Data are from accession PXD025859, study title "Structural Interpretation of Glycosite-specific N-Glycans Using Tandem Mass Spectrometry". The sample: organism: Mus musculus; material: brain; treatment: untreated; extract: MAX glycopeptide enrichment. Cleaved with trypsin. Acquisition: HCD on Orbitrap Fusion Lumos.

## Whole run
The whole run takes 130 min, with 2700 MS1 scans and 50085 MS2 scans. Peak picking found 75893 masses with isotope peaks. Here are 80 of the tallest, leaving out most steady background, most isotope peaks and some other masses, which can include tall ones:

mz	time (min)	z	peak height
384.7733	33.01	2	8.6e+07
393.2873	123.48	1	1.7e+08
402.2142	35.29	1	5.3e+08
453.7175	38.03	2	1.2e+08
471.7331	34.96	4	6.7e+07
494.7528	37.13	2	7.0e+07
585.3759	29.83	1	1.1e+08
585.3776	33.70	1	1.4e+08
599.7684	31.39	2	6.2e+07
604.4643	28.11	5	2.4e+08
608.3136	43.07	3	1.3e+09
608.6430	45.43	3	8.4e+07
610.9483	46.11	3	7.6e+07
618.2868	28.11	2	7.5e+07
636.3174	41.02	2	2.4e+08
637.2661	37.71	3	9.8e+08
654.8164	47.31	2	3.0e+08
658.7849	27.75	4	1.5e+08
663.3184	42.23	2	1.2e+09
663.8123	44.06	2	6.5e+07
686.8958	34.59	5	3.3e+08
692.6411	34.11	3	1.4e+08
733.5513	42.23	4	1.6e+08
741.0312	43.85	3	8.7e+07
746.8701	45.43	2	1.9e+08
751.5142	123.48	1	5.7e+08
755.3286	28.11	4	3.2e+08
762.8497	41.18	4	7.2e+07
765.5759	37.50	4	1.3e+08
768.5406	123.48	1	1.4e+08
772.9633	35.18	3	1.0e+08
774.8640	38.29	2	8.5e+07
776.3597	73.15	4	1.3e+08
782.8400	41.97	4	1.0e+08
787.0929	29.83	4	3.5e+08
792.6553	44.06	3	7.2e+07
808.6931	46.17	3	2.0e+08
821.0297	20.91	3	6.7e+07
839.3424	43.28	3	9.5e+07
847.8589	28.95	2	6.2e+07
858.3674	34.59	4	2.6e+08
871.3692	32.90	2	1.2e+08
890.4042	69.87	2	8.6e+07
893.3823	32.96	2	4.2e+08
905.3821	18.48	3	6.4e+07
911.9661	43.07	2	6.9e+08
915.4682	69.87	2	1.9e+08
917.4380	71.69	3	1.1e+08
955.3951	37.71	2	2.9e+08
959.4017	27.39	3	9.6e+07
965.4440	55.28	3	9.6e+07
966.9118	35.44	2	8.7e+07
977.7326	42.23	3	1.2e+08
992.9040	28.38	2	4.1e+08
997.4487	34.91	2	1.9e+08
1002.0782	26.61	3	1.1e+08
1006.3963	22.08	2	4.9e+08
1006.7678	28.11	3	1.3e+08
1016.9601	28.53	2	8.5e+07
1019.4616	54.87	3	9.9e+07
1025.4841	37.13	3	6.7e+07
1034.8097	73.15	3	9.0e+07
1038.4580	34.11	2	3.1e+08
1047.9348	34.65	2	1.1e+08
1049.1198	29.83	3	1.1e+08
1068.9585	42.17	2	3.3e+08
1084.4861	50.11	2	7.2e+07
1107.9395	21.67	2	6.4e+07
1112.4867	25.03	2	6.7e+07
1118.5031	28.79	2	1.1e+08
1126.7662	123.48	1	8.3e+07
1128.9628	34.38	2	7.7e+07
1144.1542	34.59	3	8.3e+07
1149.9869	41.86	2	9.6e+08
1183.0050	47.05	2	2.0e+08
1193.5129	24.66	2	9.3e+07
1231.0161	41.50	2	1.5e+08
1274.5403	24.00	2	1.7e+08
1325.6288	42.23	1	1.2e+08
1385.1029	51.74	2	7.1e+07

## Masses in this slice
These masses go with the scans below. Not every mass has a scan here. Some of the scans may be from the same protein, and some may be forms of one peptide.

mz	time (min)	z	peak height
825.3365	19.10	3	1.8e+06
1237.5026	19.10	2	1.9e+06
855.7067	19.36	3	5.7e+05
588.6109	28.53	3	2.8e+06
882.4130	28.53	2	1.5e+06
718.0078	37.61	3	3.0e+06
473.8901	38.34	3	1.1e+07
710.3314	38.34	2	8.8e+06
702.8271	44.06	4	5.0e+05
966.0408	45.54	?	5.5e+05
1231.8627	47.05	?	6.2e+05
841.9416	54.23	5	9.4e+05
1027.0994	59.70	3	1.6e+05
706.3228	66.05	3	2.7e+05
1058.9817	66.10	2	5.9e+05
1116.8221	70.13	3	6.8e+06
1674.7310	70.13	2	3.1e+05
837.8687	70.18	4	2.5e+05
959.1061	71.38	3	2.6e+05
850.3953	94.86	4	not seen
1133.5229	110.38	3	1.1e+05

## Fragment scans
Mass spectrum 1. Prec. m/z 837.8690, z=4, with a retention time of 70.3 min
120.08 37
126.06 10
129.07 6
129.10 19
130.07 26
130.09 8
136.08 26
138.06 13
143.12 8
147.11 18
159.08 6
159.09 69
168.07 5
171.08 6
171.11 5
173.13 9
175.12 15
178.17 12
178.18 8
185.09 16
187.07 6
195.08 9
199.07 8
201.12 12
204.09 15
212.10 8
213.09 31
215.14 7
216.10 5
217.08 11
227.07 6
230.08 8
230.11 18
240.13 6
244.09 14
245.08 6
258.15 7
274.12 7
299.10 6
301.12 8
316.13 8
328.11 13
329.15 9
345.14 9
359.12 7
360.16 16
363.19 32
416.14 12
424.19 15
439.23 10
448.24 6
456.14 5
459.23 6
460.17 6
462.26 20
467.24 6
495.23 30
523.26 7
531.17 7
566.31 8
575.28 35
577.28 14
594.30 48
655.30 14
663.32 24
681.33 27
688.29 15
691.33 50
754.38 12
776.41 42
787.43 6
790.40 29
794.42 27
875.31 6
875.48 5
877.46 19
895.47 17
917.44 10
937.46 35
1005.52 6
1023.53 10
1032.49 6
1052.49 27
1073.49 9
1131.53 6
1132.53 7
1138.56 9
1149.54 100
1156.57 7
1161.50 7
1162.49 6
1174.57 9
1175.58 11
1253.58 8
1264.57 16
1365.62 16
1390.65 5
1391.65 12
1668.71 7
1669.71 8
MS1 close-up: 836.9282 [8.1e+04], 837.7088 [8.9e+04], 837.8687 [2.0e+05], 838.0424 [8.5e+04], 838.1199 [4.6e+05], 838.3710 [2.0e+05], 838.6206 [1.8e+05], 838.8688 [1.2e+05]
Best candidate: ASAGHAVSITQDDGGADDWETDPDFVNDVSEK (very high)
From: Src substrate cortactin (Cttn, Q60598)
Ions assigned: y1 (147.11), y3 (363.19), y4 (462.26), y5 (577.28), y6 (691.33), y7 (790.40), y8 (937.46), y9 (1052.49), y10 (1149.54), y10(2+) (575.28), y11 (1264.57), y12 (1365.62), b2 (159.08), b3 (230.11), b5 (424.19), b6 (495.23), b7 (594.30), b8 (681.33), b9 (794.42), b10 (895.47), b10(2+) (448.24), b11 (1023.53), b12 (1138.56), b13 (1253.58), b18 (1668.71), y1-H2O (129.10), y1-NH3 (130.09), y2-H2O (258.15), y10-H2O (1131.53), y10-NH3 (1132.53), b3-H2O (212.10), b8-H2O (663.32), b9-H2O (776.41), b10-H2O (877.46), b10-H2O(2+) (439.23), b11-H2O (1005.52), a6 (467.24), a7 (566.31), internal-AG (129.07), internal-AV-CO (143.12), internal-AV (171.11), internal-SI-CO (173.13), internal-DP-CO (185.09), internal-AD (187.07), internal-TD-H2O (199.07), internal-SI (201.12), internal-DP (213.09), internal-SAG (216.10), internal-TD (217.08), internal-ND (230.08), internal-QD (244.09), internal-DGGA (301.12), internal-WE (316.13), internal-DPD (328.11), internal-VND (329.15), internal-TQD (345.14), internal-QDD (359.12), internal-PDF (360.16), internal-QDDG (416.14), internal-PDFV (459.23), internal-TQDD (460.17), internal-PDFVND (688.29), immonium F (120.08), immonium W (159.09), b18+i (1669.71)
Likely also present: ITQHFSTEEFEDEYVTDYTR, charge 3, m/z 837.37; its peaks: y1 (175.12), b2 (215.14), y5 (655.30), y6 (754.38), y7 (917.44), b9 (1073.49), y9 (1161.50)

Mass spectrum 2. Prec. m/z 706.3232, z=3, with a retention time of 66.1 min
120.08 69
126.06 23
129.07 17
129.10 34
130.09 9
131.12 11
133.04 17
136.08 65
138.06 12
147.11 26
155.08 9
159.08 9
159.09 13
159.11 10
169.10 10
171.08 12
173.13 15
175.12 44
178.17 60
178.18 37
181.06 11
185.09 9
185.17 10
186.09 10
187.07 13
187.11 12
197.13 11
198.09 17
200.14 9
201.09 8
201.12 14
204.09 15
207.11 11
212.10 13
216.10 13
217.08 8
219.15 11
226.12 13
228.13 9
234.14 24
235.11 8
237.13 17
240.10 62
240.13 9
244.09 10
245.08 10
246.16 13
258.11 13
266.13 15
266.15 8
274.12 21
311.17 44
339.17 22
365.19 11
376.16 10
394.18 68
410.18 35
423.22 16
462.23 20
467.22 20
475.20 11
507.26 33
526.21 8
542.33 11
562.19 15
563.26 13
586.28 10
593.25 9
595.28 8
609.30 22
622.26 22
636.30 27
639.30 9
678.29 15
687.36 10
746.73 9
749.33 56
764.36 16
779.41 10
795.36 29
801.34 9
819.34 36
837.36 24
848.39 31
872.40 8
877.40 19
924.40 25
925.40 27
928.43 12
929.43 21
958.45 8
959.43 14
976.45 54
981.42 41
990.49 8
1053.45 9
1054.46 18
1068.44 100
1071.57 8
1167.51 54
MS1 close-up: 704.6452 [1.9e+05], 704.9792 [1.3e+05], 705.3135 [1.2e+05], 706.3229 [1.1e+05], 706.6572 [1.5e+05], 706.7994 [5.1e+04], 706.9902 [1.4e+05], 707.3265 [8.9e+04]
Best candidate: LC[+57.0215]GSGFQSIVSGC[+57.0215]QEIC[+57.0215]SK (very high)
From: 3-ketoacyl-CoA thiolase, mitochondrial (Acaa2, Q8BWT1)
Ions assigned: y1 (147.11), y2 (234.14), y3 (394.18), y4 (507.26), y5 (636.30), y6 (764.36), y7 (924.40), y8 (981.42), y9 (1068.44), y10 (1167.51), b2 (274.12), b5 (475.20), b6 (622.26), b8 (837.36), y1-H2O (129.10), y1-NH3 (130.09), y3-H2O (376.16), b8-H2O (819.34), immonium F (120.08), immonium C(cam) (133.04), y7+i (925.40)

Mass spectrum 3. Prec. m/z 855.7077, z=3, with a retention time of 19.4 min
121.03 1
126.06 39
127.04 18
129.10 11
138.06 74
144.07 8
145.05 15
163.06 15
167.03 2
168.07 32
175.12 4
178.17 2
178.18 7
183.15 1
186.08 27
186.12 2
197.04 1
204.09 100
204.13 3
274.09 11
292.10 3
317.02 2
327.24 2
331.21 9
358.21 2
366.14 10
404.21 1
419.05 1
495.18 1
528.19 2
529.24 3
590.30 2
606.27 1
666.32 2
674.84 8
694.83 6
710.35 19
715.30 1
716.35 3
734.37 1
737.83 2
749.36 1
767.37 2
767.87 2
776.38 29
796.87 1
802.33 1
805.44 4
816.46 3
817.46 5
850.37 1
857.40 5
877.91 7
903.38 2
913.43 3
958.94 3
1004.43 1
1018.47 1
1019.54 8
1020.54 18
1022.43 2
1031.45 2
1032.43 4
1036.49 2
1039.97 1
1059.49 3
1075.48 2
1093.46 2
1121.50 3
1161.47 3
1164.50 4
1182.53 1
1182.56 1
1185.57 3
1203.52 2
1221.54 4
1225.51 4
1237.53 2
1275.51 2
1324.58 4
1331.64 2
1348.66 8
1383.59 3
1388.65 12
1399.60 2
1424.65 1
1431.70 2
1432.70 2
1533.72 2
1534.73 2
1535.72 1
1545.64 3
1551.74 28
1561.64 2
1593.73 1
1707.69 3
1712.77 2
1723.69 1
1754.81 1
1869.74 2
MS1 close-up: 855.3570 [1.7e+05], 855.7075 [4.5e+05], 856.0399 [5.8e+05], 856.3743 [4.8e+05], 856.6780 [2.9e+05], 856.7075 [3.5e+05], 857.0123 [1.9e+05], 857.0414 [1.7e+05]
Best candidate: KVVSNNC[+57.0215]TDGVR plus an N-glycan near 1216 Da; its composition is open (high)
From: VPS10 domain-containing receptor SorCS1 (Sorcs1, Q9JLC4)
Ions assigned: y1 (175.12), y3 (331.21), y9 (1022.43), y10 (1121.50), b3 (327.24), b9 (1018.47), b10 (1075.48), y9-H2O (1004.43), b10-H2O(2+) (529.24), HexNAc fragment oxonium (138.06), HexNAc fragment oxonium (144.07), HexNAc-2H2O oxonium (168.07), HexNAc-H2O oxonium (186.08), HexNAc oxonium (204.09), HexHexNAc oxonium (366.14), Hex2HexNAc oxonium (528.19), Y0(2+) (674.84), Y1(2+) (776.38), Y2(2+) (877.91), Y3(2+) (958.94), Y4(2+) (1039.97), Y0 (1348.66), Y1 (1551.74), Y2 (1754.81)

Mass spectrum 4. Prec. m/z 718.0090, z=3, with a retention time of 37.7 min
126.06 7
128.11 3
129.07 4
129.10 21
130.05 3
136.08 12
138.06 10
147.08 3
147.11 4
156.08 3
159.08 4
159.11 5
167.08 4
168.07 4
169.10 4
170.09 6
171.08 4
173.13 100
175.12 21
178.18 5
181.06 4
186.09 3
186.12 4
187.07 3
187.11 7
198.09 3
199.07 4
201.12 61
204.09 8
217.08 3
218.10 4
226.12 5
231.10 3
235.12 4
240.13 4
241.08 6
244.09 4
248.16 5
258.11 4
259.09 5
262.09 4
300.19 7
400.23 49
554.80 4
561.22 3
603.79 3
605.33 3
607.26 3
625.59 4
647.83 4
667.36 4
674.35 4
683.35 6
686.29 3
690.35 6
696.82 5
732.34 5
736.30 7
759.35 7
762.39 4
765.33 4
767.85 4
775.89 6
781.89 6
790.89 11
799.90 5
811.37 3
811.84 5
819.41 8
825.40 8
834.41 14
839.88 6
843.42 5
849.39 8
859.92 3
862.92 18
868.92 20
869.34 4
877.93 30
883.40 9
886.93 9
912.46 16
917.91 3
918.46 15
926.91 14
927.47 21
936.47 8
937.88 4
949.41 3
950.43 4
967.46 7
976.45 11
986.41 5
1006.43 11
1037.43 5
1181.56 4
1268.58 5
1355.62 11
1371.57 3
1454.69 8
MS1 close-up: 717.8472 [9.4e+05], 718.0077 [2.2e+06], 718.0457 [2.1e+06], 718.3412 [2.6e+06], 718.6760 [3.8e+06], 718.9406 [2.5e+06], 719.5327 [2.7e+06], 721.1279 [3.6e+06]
Best candidate: TVVSSGSAAGEGEVRPST[+79.9663]PQR (moderate); or TVVSSGSAAGEGEVRPS[+79.9663]TPQR (very low)
Positional isomers that this scan does not fully resolve.
From: XK-related protein 4 (Xkr4, Q5GH67)
Ions assigned under the best match: y1 (175.12), y3 (400.23), y6 (765.33), y10(2+) (603.79), y12(2+) (696.82), y13(2+) (732.34), y14(2+) (767.85), y15(2+) (811.37), y16(2+) (839.88), y17(2+) (883.40), y18(2+) (926.91), y19(2+) (976.45), b2 (201.12), b3 (300.19), y6-H3PO4 (667.36), y10-H3PO4(2+) (554.80), y12-H3PO4(2+) (647.83), y13-H3PO4(2+) (683.35), y15-H3PO4(2+) (762.39), y16-H3PO4(2+) (790.89), y17-H3PO4(2+) (834.41), y18-H3PO4(2+) (877.93), y18-H2O(2+) (917.91), y19-H3PO4(2+) (927.47), a2 (173.13), internal-AG (129.07), internal-SA (159.08), internal-VS-CO (159.11), internal-VS-H2O (169.10), internal-GE (187.07), internal-VS (187.11), internal-PQ (226.12), internal-GEG (244.09), internal-AGE (258.11)

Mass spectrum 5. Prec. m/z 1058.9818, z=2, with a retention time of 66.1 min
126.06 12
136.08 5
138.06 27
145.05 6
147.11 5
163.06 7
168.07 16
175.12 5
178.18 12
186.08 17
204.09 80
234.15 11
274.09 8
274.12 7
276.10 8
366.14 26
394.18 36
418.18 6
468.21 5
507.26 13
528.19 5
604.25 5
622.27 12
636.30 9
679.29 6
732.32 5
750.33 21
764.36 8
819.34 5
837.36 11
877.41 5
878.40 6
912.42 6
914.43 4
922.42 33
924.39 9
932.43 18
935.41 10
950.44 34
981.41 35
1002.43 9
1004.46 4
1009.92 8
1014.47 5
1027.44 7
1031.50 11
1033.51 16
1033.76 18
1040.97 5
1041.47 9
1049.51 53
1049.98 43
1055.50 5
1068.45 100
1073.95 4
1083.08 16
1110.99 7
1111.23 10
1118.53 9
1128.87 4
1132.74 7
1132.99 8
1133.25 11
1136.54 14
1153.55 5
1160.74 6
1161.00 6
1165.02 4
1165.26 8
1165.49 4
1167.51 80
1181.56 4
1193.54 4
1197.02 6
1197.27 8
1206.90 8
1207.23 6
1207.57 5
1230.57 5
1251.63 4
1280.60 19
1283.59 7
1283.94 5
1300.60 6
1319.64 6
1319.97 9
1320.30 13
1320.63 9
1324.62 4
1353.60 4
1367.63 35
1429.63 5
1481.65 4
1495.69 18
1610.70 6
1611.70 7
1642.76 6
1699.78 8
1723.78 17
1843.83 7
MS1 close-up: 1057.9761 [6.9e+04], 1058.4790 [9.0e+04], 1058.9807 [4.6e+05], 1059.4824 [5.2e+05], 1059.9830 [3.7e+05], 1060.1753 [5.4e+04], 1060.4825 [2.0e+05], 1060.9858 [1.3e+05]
The same neutral mass as scan 2, at another charge and at about the same time. The peaks in common include scan 2's y3, y4, y5, y6, y7, y8, y9 and y10.
Best candidate: LC[+57.0215]GSGFQSIVSGC[+57.0215]QEIC[+57.0215]SK (very high)
From: 3-ketoacyl-CoA thiolase, mitochondrial (Acaa2, Q8BWT1)
Ions assigned: y1 (147.11), y2 (234.15), y3 (394.18), y4 (507.26), y5 (636.30), y6 (764.36), y7 (924.39), y8 (981.41), y9 (1068.45), y10 (1167.51), y11 (1280.60), y12 (1367.63), y13 (1495.69), y14 (1642.76), y15 (1699.78), y17 (1843.83), y17(2+) (922.42), y18(2+) (1002.43), b2 (274.12), b4 (418.18), b6 (622.27), b7 (750.33), b8 (837.36), b9 (950.44), b10 (1049.51), b11 (1136.54), b13 (1353.60), b14 (1481.65), b15 (1610.70), b16 (1723.78), b6-H2O (604.25), b7-H2O (732.32), b8-H2O (819.34), b9-H2O (932.43), b10-H2O (1031.50), b11-H2O (1118.53), precursor-H2O(2+) (1049.98), b15+i (1611.70)

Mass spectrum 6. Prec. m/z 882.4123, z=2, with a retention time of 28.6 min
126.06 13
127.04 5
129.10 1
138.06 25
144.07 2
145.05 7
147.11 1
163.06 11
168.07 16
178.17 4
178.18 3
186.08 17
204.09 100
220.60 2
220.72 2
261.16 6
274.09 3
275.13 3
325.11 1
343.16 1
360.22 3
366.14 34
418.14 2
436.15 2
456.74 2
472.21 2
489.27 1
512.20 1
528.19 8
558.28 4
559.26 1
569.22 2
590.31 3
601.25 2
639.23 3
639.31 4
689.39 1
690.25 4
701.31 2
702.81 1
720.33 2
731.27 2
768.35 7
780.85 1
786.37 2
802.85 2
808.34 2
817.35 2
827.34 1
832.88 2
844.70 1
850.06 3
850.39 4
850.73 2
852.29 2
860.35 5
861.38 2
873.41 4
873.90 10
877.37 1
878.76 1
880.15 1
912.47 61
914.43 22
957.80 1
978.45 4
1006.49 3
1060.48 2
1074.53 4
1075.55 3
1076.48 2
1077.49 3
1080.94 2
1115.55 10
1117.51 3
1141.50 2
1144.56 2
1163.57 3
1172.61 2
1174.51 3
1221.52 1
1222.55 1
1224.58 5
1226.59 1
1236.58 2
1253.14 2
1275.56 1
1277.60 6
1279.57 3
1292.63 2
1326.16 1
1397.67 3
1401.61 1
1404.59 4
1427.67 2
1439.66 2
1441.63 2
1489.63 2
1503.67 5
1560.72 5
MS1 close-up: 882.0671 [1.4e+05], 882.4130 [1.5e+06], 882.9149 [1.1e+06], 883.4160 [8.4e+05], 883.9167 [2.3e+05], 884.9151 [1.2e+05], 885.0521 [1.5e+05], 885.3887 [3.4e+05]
Best candidate: VENEEGKC[+57.0215]EVTEVNK (high)
From: Activator of 90 kDa heat shock protein ATPase homolog 1 (Ahsa1, Q8BK64)
Ions assigned: y1 (147.11), y2 (261.16), y3 (360.22), y4 (489.27), y5 (590.31), y6 (689.39), y8 (978.45), y10 (1163.57), y11 (1292.63), y13(2+) (768.35), y14(2+) (832.88), b3 (343.16), b4 (472.21), b5 (601.25), b7 (786.37), b10 (1174.51), b11 (1275.56), b12 (1404.59), b12(2+) (702.81), b13 (1503.67), y1-H2O (129.10), precursor-H2O(2+) (873.41), precursor-NH3(2+) (873.90)

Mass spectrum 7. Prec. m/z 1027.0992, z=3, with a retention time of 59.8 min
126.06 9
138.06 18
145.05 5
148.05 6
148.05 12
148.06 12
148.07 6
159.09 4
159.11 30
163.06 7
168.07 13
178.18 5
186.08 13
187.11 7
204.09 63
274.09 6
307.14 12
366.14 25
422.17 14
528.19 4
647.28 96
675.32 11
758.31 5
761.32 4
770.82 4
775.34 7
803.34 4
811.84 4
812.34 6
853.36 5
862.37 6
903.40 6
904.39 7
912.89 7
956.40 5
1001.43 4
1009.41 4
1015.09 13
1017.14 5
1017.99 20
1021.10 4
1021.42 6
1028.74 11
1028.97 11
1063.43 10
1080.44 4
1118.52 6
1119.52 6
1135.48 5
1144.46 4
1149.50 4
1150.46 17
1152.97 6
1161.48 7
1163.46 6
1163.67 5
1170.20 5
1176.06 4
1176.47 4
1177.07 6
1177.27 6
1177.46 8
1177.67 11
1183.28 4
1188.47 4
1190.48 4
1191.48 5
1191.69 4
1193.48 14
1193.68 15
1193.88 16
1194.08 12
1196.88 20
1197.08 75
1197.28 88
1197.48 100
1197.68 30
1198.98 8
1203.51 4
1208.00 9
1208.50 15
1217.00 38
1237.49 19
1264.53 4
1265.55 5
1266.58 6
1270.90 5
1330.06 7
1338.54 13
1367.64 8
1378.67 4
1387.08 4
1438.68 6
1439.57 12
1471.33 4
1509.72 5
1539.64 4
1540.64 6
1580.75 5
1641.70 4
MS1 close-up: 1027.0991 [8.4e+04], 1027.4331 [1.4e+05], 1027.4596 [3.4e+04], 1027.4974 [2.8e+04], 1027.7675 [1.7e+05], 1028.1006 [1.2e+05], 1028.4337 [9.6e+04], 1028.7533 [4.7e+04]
Best candidate: WFVHDFSTEDSSTTTTSSC[+57.0215]QQPGADC[+57.0215]K (very high)
From: XK-related protein 4 (Xkr4, Q5GH67)
Ions assigned: y2 (307.14), y3 (422.17), y6 (647.28), y7 (775.34), y8 (903.40), y9 (1063.43), y10 (1150.46), y11 (1237.49), y12 (1338.54), y14 (1540.64), y14(2+) (770.82), y15 (1641.70), b9 (1149.50), b10 (1264.53), b13 (1539.64), b20(2+) (1152.97), b21(2+) (1217.00), b25(2+) (1387.08), y7-NH3 (758.31), y15-H2O(2+) (812.34), b13-H2O(2+) (761.32), b14-H2O(2+) (811.84), b15-H2O(2+) (862.37), b16-H2O(2+) (912.89), b17-H2O(2+) (956.40), b20-NH3(2+) (1144.46), b21-H2O(2+) (1208.00), b21-NH3(2+) (1208.50), precursor-H2O(3+) (1021.10), precursor-NH3(3+) (1021.42), immonium W (159.09)

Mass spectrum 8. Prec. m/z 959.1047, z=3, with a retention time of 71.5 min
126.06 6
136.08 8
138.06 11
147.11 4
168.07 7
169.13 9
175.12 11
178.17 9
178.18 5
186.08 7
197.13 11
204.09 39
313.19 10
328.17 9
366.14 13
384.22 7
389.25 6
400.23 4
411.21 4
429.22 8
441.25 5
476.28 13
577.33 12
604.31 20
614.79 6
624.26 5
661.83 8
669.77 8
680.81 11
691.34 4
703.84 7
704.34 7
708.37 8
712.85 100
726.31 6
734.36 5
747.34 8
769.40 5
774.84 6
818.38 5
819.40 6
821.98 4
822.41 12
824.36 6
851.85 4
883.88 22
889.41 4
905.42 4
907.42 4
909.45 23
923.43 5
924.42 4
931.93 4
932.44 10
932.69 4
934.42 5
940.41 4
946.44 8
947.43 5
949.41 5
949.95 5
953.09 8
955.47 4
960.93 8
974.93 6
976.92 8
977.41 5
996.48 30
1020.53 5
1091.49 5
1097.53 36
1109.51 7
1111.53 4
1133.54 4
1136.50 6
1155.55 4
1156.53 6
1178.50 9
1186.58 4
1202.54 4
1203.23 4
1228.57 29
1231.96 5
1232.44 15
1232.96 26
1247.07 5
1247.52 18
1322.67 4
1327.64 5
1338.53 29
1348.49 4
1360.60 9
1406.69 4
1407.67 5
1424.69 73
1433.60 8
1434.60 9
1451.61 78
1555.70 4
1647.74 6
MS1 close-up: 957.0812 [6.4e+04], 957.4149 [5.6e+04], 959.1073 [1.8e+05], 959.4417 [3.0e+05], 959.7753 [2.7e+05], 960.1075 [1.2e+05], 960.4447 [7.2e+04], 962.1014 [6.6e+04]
Best candidate: AIQAGYSQDDEC[+57.0215]IPVMTSSNMTSTIR (very high)
From: Disks large-associated protein 2 (Dlgap2, Q8BJ42)
Ions assigned: y1 (175.12), y3 (389.25), y4 (476.28), y5 (577.33), y6 (708.37), y7 (822.41), y8 (909.45), y9 (996.48), y10 (1097.53), y11 (1228.57), y11(2+) (614.79), y12 (1327.64), y13 (1424.69), y13(2+) (712.85), y14(2+) (769.40), y20(2+) (1136.50), b3 (313.19), b4 (384.22), b5 (441.25), b6 (604.31), b7 (691.34), b8 (819.40), b9 (934.42), b11 (1178.50), b12 (1338.53), b13 (1451.61), b15 (1647.74), y13-H2O (1406.69), y13-NH3 (1407.67), y13-H2O(2+) (703.84), y13-NH3(2+) (704.34), y16-NH3(2+) (905.42), b13-H2O (1433.60), b13-NH3 (1434.60), precursor-H2O(3+) (953.09), internal-PV-CO (169.13), internal-PV (197.13), internal-PVM (328.17), internal-PVMT (429.22), immonium Y (136.08)

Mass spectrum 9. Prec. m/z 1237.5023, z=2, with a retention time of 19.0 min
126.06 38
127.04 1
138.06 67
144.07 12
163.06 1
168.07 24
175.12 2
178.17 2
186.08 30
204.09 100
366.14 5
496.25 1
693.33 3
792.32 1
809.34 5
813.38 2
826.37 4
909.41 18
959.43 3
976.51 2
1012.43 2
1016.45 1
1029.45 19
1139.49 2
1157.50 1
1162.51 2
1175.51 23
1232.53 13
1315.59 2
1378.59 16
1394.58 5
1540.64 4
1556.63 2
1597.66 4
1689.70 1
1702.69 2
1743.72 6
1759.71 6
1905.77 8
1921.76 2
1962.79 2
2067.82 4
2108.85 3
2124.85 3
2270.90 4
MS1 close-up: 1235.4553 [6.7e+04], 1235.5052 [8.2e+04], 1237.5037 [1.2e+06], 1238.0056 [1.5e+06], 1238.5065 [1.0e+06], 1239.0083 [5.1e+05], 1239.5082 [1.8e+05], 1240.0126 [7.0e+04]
Best candidate: TDN[+1647.6132]GTYR (high)
From: Cell adhesion molecule 1 (Cadm1, Q8R5M8) (or a close relative)
Ions assigned: y1 (175.12), y4 (496.25), HexNAc fragment oxonium (138.06), HexNAc fragment oxonium (144.07), HexNAc-2H2O oxonium (168.07), HexNAc-H2O oxonium (186.08), HexNAc oxonium (204.09), HexHexNAc oxonium (366.14), Y0 (826.37), Y1 (1029.45), Y1+Fuc (1175.51), Y2 (1232.53), Y2+Fuc (1378.59), Y3 (1394.58), Y4 (1556.63)

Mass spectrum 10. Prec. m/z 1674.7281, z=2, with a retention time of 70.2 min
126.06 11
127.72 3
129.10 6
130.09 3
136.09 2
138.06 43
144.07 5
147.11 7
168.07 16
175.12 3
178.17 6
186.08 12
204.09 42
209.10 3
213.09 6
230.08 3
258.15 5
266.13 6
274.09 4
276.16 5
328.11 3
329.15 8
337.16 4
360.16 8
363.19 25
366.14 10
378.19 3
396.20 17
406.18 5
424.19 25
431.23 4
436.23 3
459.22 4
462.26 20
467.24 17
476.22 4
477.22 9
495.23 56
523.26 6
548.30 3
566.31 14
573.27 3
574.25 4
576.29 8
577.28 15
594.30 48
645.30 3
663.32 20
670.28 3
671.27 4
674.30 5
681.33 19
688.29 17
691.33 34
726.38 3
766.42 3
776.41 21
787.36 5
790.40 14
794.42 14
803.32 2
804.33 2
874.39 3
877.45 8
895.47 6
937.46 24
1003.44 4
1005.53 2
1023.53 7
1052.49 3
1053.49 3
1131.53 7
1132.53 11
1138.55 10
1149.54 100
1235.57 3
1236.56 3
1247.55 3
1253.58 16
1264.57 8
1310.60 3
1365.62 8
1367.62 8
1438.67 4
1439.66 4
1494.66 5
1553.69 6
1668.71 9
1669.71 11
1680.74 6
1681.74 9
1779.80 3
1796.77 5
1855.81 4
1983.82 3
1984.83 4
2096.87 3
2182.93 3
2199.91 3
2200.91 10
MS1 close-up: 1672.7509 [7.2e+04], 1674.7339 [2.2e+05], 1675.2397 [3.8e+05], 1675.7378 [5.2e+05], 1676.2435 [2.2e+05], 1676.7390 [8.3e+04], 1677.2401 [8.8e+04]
Same neutral mass as scan 1, in a different charge state and at about the same time. The peaks in common include that scan's y5, y6, y7, y8, y9, y10, y11 and y12.
Best candidate: ASAGHAVSITQDDGGADDWETDPDFVNDVSEK (very high)
From: Src substrate cortactin (Cttn, Q60598)
Ions assigned: y1 (147.11), y2 (276.16), y3 (363.19), y4 (462.26), y5 (577.28), y6 (691.33), y7 (790.40), y8 (937.46), y9 (1052.49), y10 (1149.54), y11 (1264.57), y12 (1365.62), y13 (1494.66), y14 (1680.74), b5 (424.19), b6 (495.23), b7 (594.30), b8 (681.33), b9 (794.42), b10 (895.47), b11 (1023.53), b12 (1138.55), b13 (1253.58), b14 (1310.60), b15 (1367.62), b16 (1438.67), b17 (1553.69), b18 (1668.71), b20 (1983.82), b22 (2199.91), y1-H2O (129.10), y1-NH3 (130.09), y2-H2O (258.15), y6-NH3 (674.30), y10-H2O (1131.53), y10-NH3 (1132.53), y11-NH3 (1247.55), b5-H2O (406.18), b6-H2O (477.22), b7-H2O (576.29), b8-H2O (663.32), b9-H2O (776.41), b10-H2O (877.45), b13-H2O (1235.57), a5 (396.20), a6 (467.24), a7 (566.31), a9 (766.42), internal-HA (209.10), internal-DP (213.09), internal-ND (230.08), internal-AGH (266.13), internal-DPD (328.11), internal-VND (329.15), internal-AGHA (337.16), internal-PDF (360.16), internal-PDFV (459.22), internal-DFVN (476.22), internal-PDFVN (573.27), internal-PDFVND (688.29), y9+i (1053.49), b13-H2O+i (1236.56), b16+i (1439.66), b18+i (1669.71), y14+i (1681.74), b20+i (1984.83)

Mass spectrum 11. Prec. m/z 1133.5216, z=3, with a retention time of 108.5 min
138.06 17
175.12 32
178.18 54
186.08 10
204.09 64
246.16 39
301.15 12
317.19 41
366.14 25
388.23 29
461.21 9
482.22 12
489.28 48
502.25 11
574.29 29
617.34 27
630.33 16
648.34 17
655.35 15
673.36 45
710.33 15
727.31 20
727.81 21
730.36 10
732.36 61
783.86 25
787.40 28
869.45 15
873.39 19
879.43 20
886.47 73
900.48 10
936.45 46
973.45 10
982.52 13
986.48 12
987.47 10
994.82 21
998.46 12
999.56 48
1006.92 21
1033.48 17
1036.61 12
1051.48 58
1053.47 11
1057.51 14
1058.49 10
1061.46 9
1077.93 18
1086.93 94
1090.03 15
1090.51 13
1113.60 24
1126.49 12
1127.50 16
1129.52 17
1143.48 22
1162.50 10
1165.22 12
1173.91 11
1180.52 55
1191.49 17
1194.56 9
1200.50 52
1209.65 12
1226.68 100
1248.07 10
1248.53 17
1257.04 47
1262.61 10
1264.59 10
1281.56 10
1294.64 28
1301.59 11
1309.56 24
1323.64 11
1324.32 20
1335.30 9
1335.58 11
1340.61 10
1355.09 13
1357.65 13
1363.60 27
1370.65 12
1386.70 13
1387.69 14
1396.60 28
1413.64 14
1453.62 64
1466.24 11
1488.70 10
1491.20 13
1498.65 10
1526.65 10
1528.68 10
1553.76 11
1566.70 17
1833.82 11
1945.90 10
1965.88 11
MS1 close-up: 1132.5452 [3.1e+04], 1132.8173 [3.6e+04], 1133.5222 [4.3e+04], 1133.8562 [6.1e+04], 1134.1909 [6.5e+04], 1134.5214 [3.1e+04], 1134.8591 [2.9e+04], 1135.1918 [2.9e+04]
Best candidate: VTEMLVNVLNIC[+57.0215]SDDELGSEEDGFDGATAAAR (very high)
From: Protein phosphatase 3 catalytic subunit alpha (Ppp3ca, P63328)
Ions assigned: y1 (175.12), y2 (246.16), y3 (317.19), y4 (388.23), y5 (489.28), y7 (617.34), y8 (732.36), y9 (879.43), y10 (936.45), y11 (1051.48), y12 (1180.52), y13 (1309.56), y14 (1396.60), y15 (1453.62), y15(2+) (727.31), y16 (1566.70), y16(2+) (783.86), y20(2+) (1006.92), y21(2+) (1086.93), y22(2+) (1143.48), y23(2+) (1200.50), y24(2+) (1257.04), y26(2+) (1363.60), b4 (461.21), b5 (574.29), b6 (673.36), b7 (787.40), b8 (886.47), b9 (999.56), b10 (1113.60), b11 (1226.68), b12 (1386.70), y21-H2O(2+) (1077.93), y23-H2O(2+) (1191.49), y24-NH3(2+) (1248.53), y26-NH3(2+) (1355.09), b6-H2O (655.35), b8-NH3 (869.45), b9-NH3 (982.52), b11-NH3 (1209.65), precursor-H2O(3+) (1127.50), internal-GATA (301.15), y15(2+)+i (727.81)

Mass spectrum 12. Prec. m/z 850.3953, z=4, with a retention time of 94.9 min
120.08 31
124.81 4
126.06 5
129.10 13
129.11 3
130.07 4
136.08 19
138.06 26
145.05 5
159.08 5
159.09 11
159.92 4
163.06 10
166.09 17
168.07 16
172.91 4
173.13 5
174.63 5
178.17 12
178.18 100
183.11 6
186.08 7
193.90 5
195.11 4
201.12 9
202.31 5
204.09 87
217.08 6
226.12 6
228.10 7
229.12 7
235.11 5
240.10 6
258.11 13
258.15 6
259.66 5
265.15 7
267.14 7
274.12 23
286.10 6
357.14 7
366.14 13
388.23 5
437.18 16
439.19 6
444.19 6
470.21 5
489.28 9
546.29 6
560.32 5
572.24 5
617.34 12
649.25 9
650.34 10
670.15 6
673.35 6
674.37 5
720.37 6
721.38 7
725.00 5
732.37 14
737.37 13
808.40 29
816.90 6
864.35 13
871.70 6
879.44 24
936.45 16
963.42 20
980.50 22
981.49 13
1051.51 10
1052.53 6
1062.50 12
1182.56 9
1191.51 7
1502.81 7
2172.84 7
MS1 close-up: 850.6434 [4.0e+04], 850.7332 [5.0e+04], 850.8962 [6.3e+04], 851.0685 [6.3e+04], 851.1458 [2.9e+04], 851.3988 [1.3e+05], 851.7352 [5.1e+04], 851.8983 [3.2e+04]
Same neutral mass as scan 11, in a different charge state, but 14 min earlier. Recurring here: scan 11's b6, y4, y5, y7, y8, y9 and y10.
Best candidate: VTEMLVNVLNIC[+57.0215]SDDELGSEEDGFDGATAAAR (high)
From: Protein phosphatase 3 catalytic subunit alpha (Ppp3ca, P63328)
Ions assigned: y4 (388.23), y5 (489.28), y6 (560.32), y7 (617.34), y8 (732.37), y9 (879.44), y10 (936.45), y21 (2172.84), b2 (201.12), b6 (673.35), b2-H2O (183.11), a2 (173.13), immonium F (120.08)

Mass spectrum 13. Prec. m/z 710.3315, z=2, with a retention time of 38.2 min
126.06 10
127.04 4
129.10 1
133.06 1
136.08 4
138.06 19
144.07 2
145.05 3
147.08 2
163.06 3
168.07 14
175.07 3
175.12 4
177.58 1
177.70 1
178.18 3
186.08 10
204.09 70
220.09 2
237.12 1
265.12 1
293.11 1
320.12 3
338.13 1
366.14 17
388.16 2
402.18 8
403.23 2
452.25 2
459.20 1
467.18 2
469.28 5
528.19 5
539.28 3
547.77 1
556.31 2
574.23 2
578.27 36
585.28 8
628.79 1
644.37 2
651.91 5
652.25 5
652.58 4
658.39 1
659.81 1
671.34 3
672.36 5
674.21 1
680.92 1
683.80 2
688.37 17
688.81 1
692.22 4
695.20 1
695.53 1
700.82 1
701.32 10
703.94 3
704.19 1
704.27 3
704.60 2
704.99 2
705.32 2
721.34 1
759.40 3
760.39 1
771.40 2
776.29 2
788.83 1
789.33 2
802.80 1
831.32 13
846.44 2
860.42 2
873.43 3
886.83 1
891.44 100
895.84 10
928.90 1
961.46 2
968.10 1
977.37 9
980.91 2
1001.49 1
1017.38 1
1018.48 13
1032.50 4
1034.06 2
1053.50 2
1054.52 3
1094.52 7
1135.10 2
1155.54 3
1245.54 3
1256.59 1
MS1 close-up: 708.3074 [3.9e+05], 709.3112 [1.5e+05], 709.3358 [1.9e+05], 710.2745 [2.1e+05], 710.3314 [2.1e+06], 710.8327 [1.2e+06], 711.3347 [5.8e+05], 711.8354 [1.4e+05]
Best candidate: TYHGDSDLQLDR (very high)
From: Tubulin beta-5 chain (Tubb5, P99024)
Ions assigned: y1 (175.12), y3 (403.23), y5 (644.37), y6 (759.40), y7 (846.44), y8 (961.46), y9 (1018.48), y10 (1155.54), y10(2+) (578.27), y11(2+) (659.81), b2 (265.12), b3 (402.18), b4 (459.20), b5 (574.23), b7 (776.29), b11 (1245.54), a2 (237.12), precursor-H2O(2+) (701.32), immonium Y (136.08)

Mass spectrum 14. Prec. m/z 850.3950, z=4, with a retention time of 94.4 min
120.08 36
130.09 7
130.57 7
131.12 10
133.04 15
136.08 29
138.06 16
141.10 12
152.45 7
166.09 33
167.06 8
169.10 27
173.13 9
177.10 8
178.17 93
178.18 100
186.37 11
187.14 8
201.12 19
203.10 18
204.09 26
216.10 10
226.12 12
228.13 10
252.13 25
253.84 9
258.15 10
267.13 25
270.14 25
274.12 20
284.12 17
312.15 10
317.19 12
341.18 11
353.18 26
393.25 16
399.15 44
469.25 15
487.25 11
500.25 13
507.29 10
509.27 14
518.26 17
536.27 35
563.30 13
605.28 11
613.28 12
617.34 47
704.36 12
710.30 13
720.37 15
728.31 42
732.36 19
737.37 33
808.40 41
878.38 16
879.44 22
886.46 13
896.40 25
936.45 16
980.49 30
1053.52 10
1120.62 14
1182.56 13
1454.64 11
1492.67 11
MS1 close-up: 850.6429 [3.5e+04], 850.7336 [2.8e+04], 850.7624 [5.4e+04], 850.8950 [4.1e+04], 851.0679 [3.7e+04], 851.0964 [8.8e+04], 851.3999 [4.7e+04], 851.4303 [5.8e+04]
Same precursor as scan 12 and at about the same time. Shared peaks include that scan's b2, y7, y8, y9 and y10.
Best candidate: VTEMLVNVLNIC[+57.0215]SDDELGSEEDGFDGATAAAR (low)
From: Protein phosphatase 3 catalytic subunit alpha (Ppp3ca, P63328), if the peptide is right
Ions assigned: y3 (317.19), y7 (617.34), y8 (732.36), y9 (879.44), y10 (936.45), b2 (201.12), b8 (886.46), b3-H2O (312.15), a2 (173.13), immonium F (120.08), immonium C(cam) (133.04)

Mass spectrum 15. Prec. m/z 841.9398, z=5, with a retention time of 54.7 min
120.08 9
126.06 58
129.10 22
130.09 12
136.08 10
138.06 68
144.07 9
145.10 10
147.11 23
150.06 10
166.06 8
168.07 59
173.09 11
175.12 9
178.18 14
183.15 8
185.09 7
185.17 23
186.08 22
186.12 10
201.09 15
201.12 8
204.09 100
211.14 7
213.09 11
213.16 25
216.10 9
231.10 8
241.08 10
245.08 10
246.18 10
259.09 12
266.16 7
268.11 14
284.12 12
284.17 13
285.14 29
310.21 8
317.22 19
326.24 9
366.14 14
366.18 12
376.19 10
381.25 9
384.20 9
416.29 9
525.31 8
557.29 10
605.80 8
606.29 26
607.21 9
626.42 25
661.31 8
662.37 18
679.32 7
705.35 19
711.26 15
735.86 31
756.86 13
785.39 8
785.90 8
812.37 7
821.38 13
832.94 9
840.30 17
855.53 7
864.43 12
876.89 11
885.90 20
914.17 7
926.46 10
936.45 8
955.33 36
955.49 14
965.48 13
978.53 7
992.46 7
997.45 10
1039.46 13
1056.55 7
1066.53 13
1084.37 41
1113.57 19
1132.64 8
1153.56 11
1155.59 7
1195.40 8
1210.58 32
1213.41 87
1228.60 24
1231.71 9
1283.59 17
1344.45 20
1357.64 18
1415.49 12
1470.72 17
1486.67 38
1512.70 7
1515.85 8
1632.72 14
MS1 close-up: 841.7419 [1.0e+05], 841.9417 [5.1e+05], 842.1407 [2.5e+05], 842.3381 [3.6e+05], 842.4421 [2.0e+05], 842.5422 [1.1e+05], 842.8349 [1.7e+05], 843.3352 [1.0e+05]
Best candidate: no confident match

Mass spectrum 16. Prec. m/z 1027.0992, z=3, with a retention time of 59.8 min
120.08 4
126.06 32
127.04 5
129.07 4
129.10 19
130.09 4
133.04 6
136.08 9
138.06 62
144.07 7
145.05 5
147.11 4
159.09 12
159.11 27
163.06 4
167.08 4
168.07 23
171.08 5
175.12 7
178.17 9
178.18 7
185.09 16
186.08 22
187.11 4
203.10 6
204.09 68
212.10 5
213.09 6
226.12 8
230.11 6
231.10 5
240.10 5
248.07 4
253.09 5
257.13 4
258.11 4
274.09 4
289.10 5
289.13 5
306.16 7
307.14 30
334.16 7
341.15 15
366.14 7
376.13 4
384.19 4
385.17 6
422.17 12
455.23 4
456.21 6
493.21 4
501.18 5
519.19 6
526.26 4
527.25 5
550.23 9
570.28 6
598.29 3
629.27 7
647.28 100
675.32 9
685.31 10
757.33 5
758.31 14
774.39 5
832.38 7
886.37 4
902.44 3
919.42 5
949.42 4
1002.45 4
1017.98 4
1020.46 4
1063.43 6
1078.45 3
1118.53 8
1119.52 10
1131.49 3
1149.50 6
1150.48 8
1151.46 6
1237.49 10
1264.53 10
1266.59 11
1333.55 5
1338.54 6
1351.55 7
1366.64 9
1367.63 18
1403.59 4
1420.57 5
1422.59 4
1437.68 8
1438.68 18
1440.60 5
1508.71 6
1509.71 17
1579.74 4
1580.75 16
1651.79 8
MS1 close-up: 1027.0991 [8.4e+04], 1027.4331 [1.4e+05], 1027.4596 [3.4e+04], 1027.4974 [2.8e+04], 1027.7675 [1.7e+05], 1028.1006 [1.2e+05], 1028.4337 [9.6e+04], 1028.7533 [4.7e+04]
Same precursor as scan 7 and at about the same time. The peaks in common include that scan's b9, b10, y2, y3, y6, y9, y11 and y12.
Best candidate: WFVHDFSTEDSSTTTTSSC[+57.0215]QQPGADC[+57.0215]K (very high)
From: XK-related protein 4 (Xkr4, Q5GH67)
Ions assigned: y1 (147.11), y2 (307.14), y3 (422.17), y4 (493.21), y5 (550.23), y6 (647.28), y9 (1063.43), y11 (1237.49), y12 (1338.54), b2 (334.16), b4 (570.28), b5 (685.31), b6 (832.38), b8 (1020.46), b9 (1149.50), b10 (1264.53), b11 (1351.55), y1-H2O (129.10), y1-NH3 (130.09), y2-H2O (289.13), y6-H2O (629.27), y7-H2O (757.33), y7-NH3 (758.31), y8-NH3 (886.37), b8-H2O (1002.45), b9-H2O (1131.49), b11-H2O (1333.55), b12-H2O (1420.57), a2 (306.16), internal-PGA (226.12), internal-PGAD (341.15), internal-SC[+57.0215]Q (376.13), internal-PGADC[+57.0215] (501.18), immonium F (120.08), immonium C(cam) (133.04), immonium W (159.09)
Likely also present: QTTAAAAATFSEQVGGGSGGAGR, charge 2, m/z 1026.50; its peaks: y1 (175.12), b2 (230.11), y9 (675.32), y10 (774.39), y15 (1366.64), y16 (1437.68), y17 (1508.71), y18 (1579.74)

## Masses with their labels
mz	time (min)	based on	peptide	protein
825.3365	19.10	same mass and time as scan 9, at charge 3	TDN[+1647.6132]GTYR	Cadm1 (or a close relative)
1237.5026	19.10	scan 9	TDN[+1647.6132]GTYR	Cadm1 (or a close relative)
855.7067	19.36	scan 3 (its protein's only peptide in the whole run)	KVVSNNC[+57.0215]TDGVR plus an N-glycan near 1216 Da; its composition is open	Sorcs1 (rests on one peptide)
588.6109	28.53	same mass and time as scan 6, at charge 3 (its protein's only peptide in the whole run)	VENEEGKC[+57.0215]EVTEVNK	Ahsa1 (rests on one peptide)
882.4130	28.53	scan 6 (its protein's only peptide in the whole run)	VENEEGKC[+57.0215]EVTEVNK	Ahsa1 (rests on one peptide)
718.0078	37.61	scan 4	TVVSSGSAAGEGEVRPST[+79.9663]PQR (site uncertain)	Xkr4
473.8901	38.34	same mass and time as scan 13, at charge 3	TYHGDSDLQLDR	Tubb5
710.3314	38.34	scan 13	TYHGDSDLQLDR	Tubb5
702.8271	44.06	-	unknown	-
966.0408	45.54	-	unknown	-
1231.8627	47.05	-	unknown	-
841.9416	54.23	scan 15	unknown	-
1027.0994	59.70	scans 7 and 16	WFVHDFSTEDSSTTTTSSC[+57.0215]QQPGADC[+57.0215]K	Xkr4
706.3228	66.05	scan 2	LC[+57.0215]GSGFQSIVSGC[+57.0215]QEIC[+57.0215]SK	Acaa2
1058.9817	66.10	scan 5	LC[+57.0215]GSGFQSIVSGC[+57.0215]QEIC[+57.0215]SK	Acaa2
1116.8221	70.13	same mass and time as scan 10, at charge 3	ASAGHAVSITQDDGGADDWETDPDFVNDVSEK	Cttn
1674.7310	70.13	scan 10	ASAGHAVSITQDDGGADDWETDPDFVNDVSEK	Cttn
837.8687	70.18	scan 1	ASAGHAVSITQDDGGADDWETDPDFVNDVSEK	Cttn
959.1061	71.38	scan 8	AIQAGYSQDDEC[+57.0215]IPVMTSSNMTSTIR	Dlgap2
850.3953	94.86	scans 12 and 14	VTEMLVNVLNIC[+57.0215]SDDELGSEEDGFDGATAAAR	Ppp3ca
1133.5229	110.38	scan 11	VTEMLVNVLNIC[+57.0215]SDDELGSEEDGFDGATAAAR	Ppp3ca

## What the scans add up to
- Scans 4, 7 and 16: 2 peptides of XK-related protein 4 (Xkr4, Q5GH67). These scans cover residues 164-211 of its 647 residues.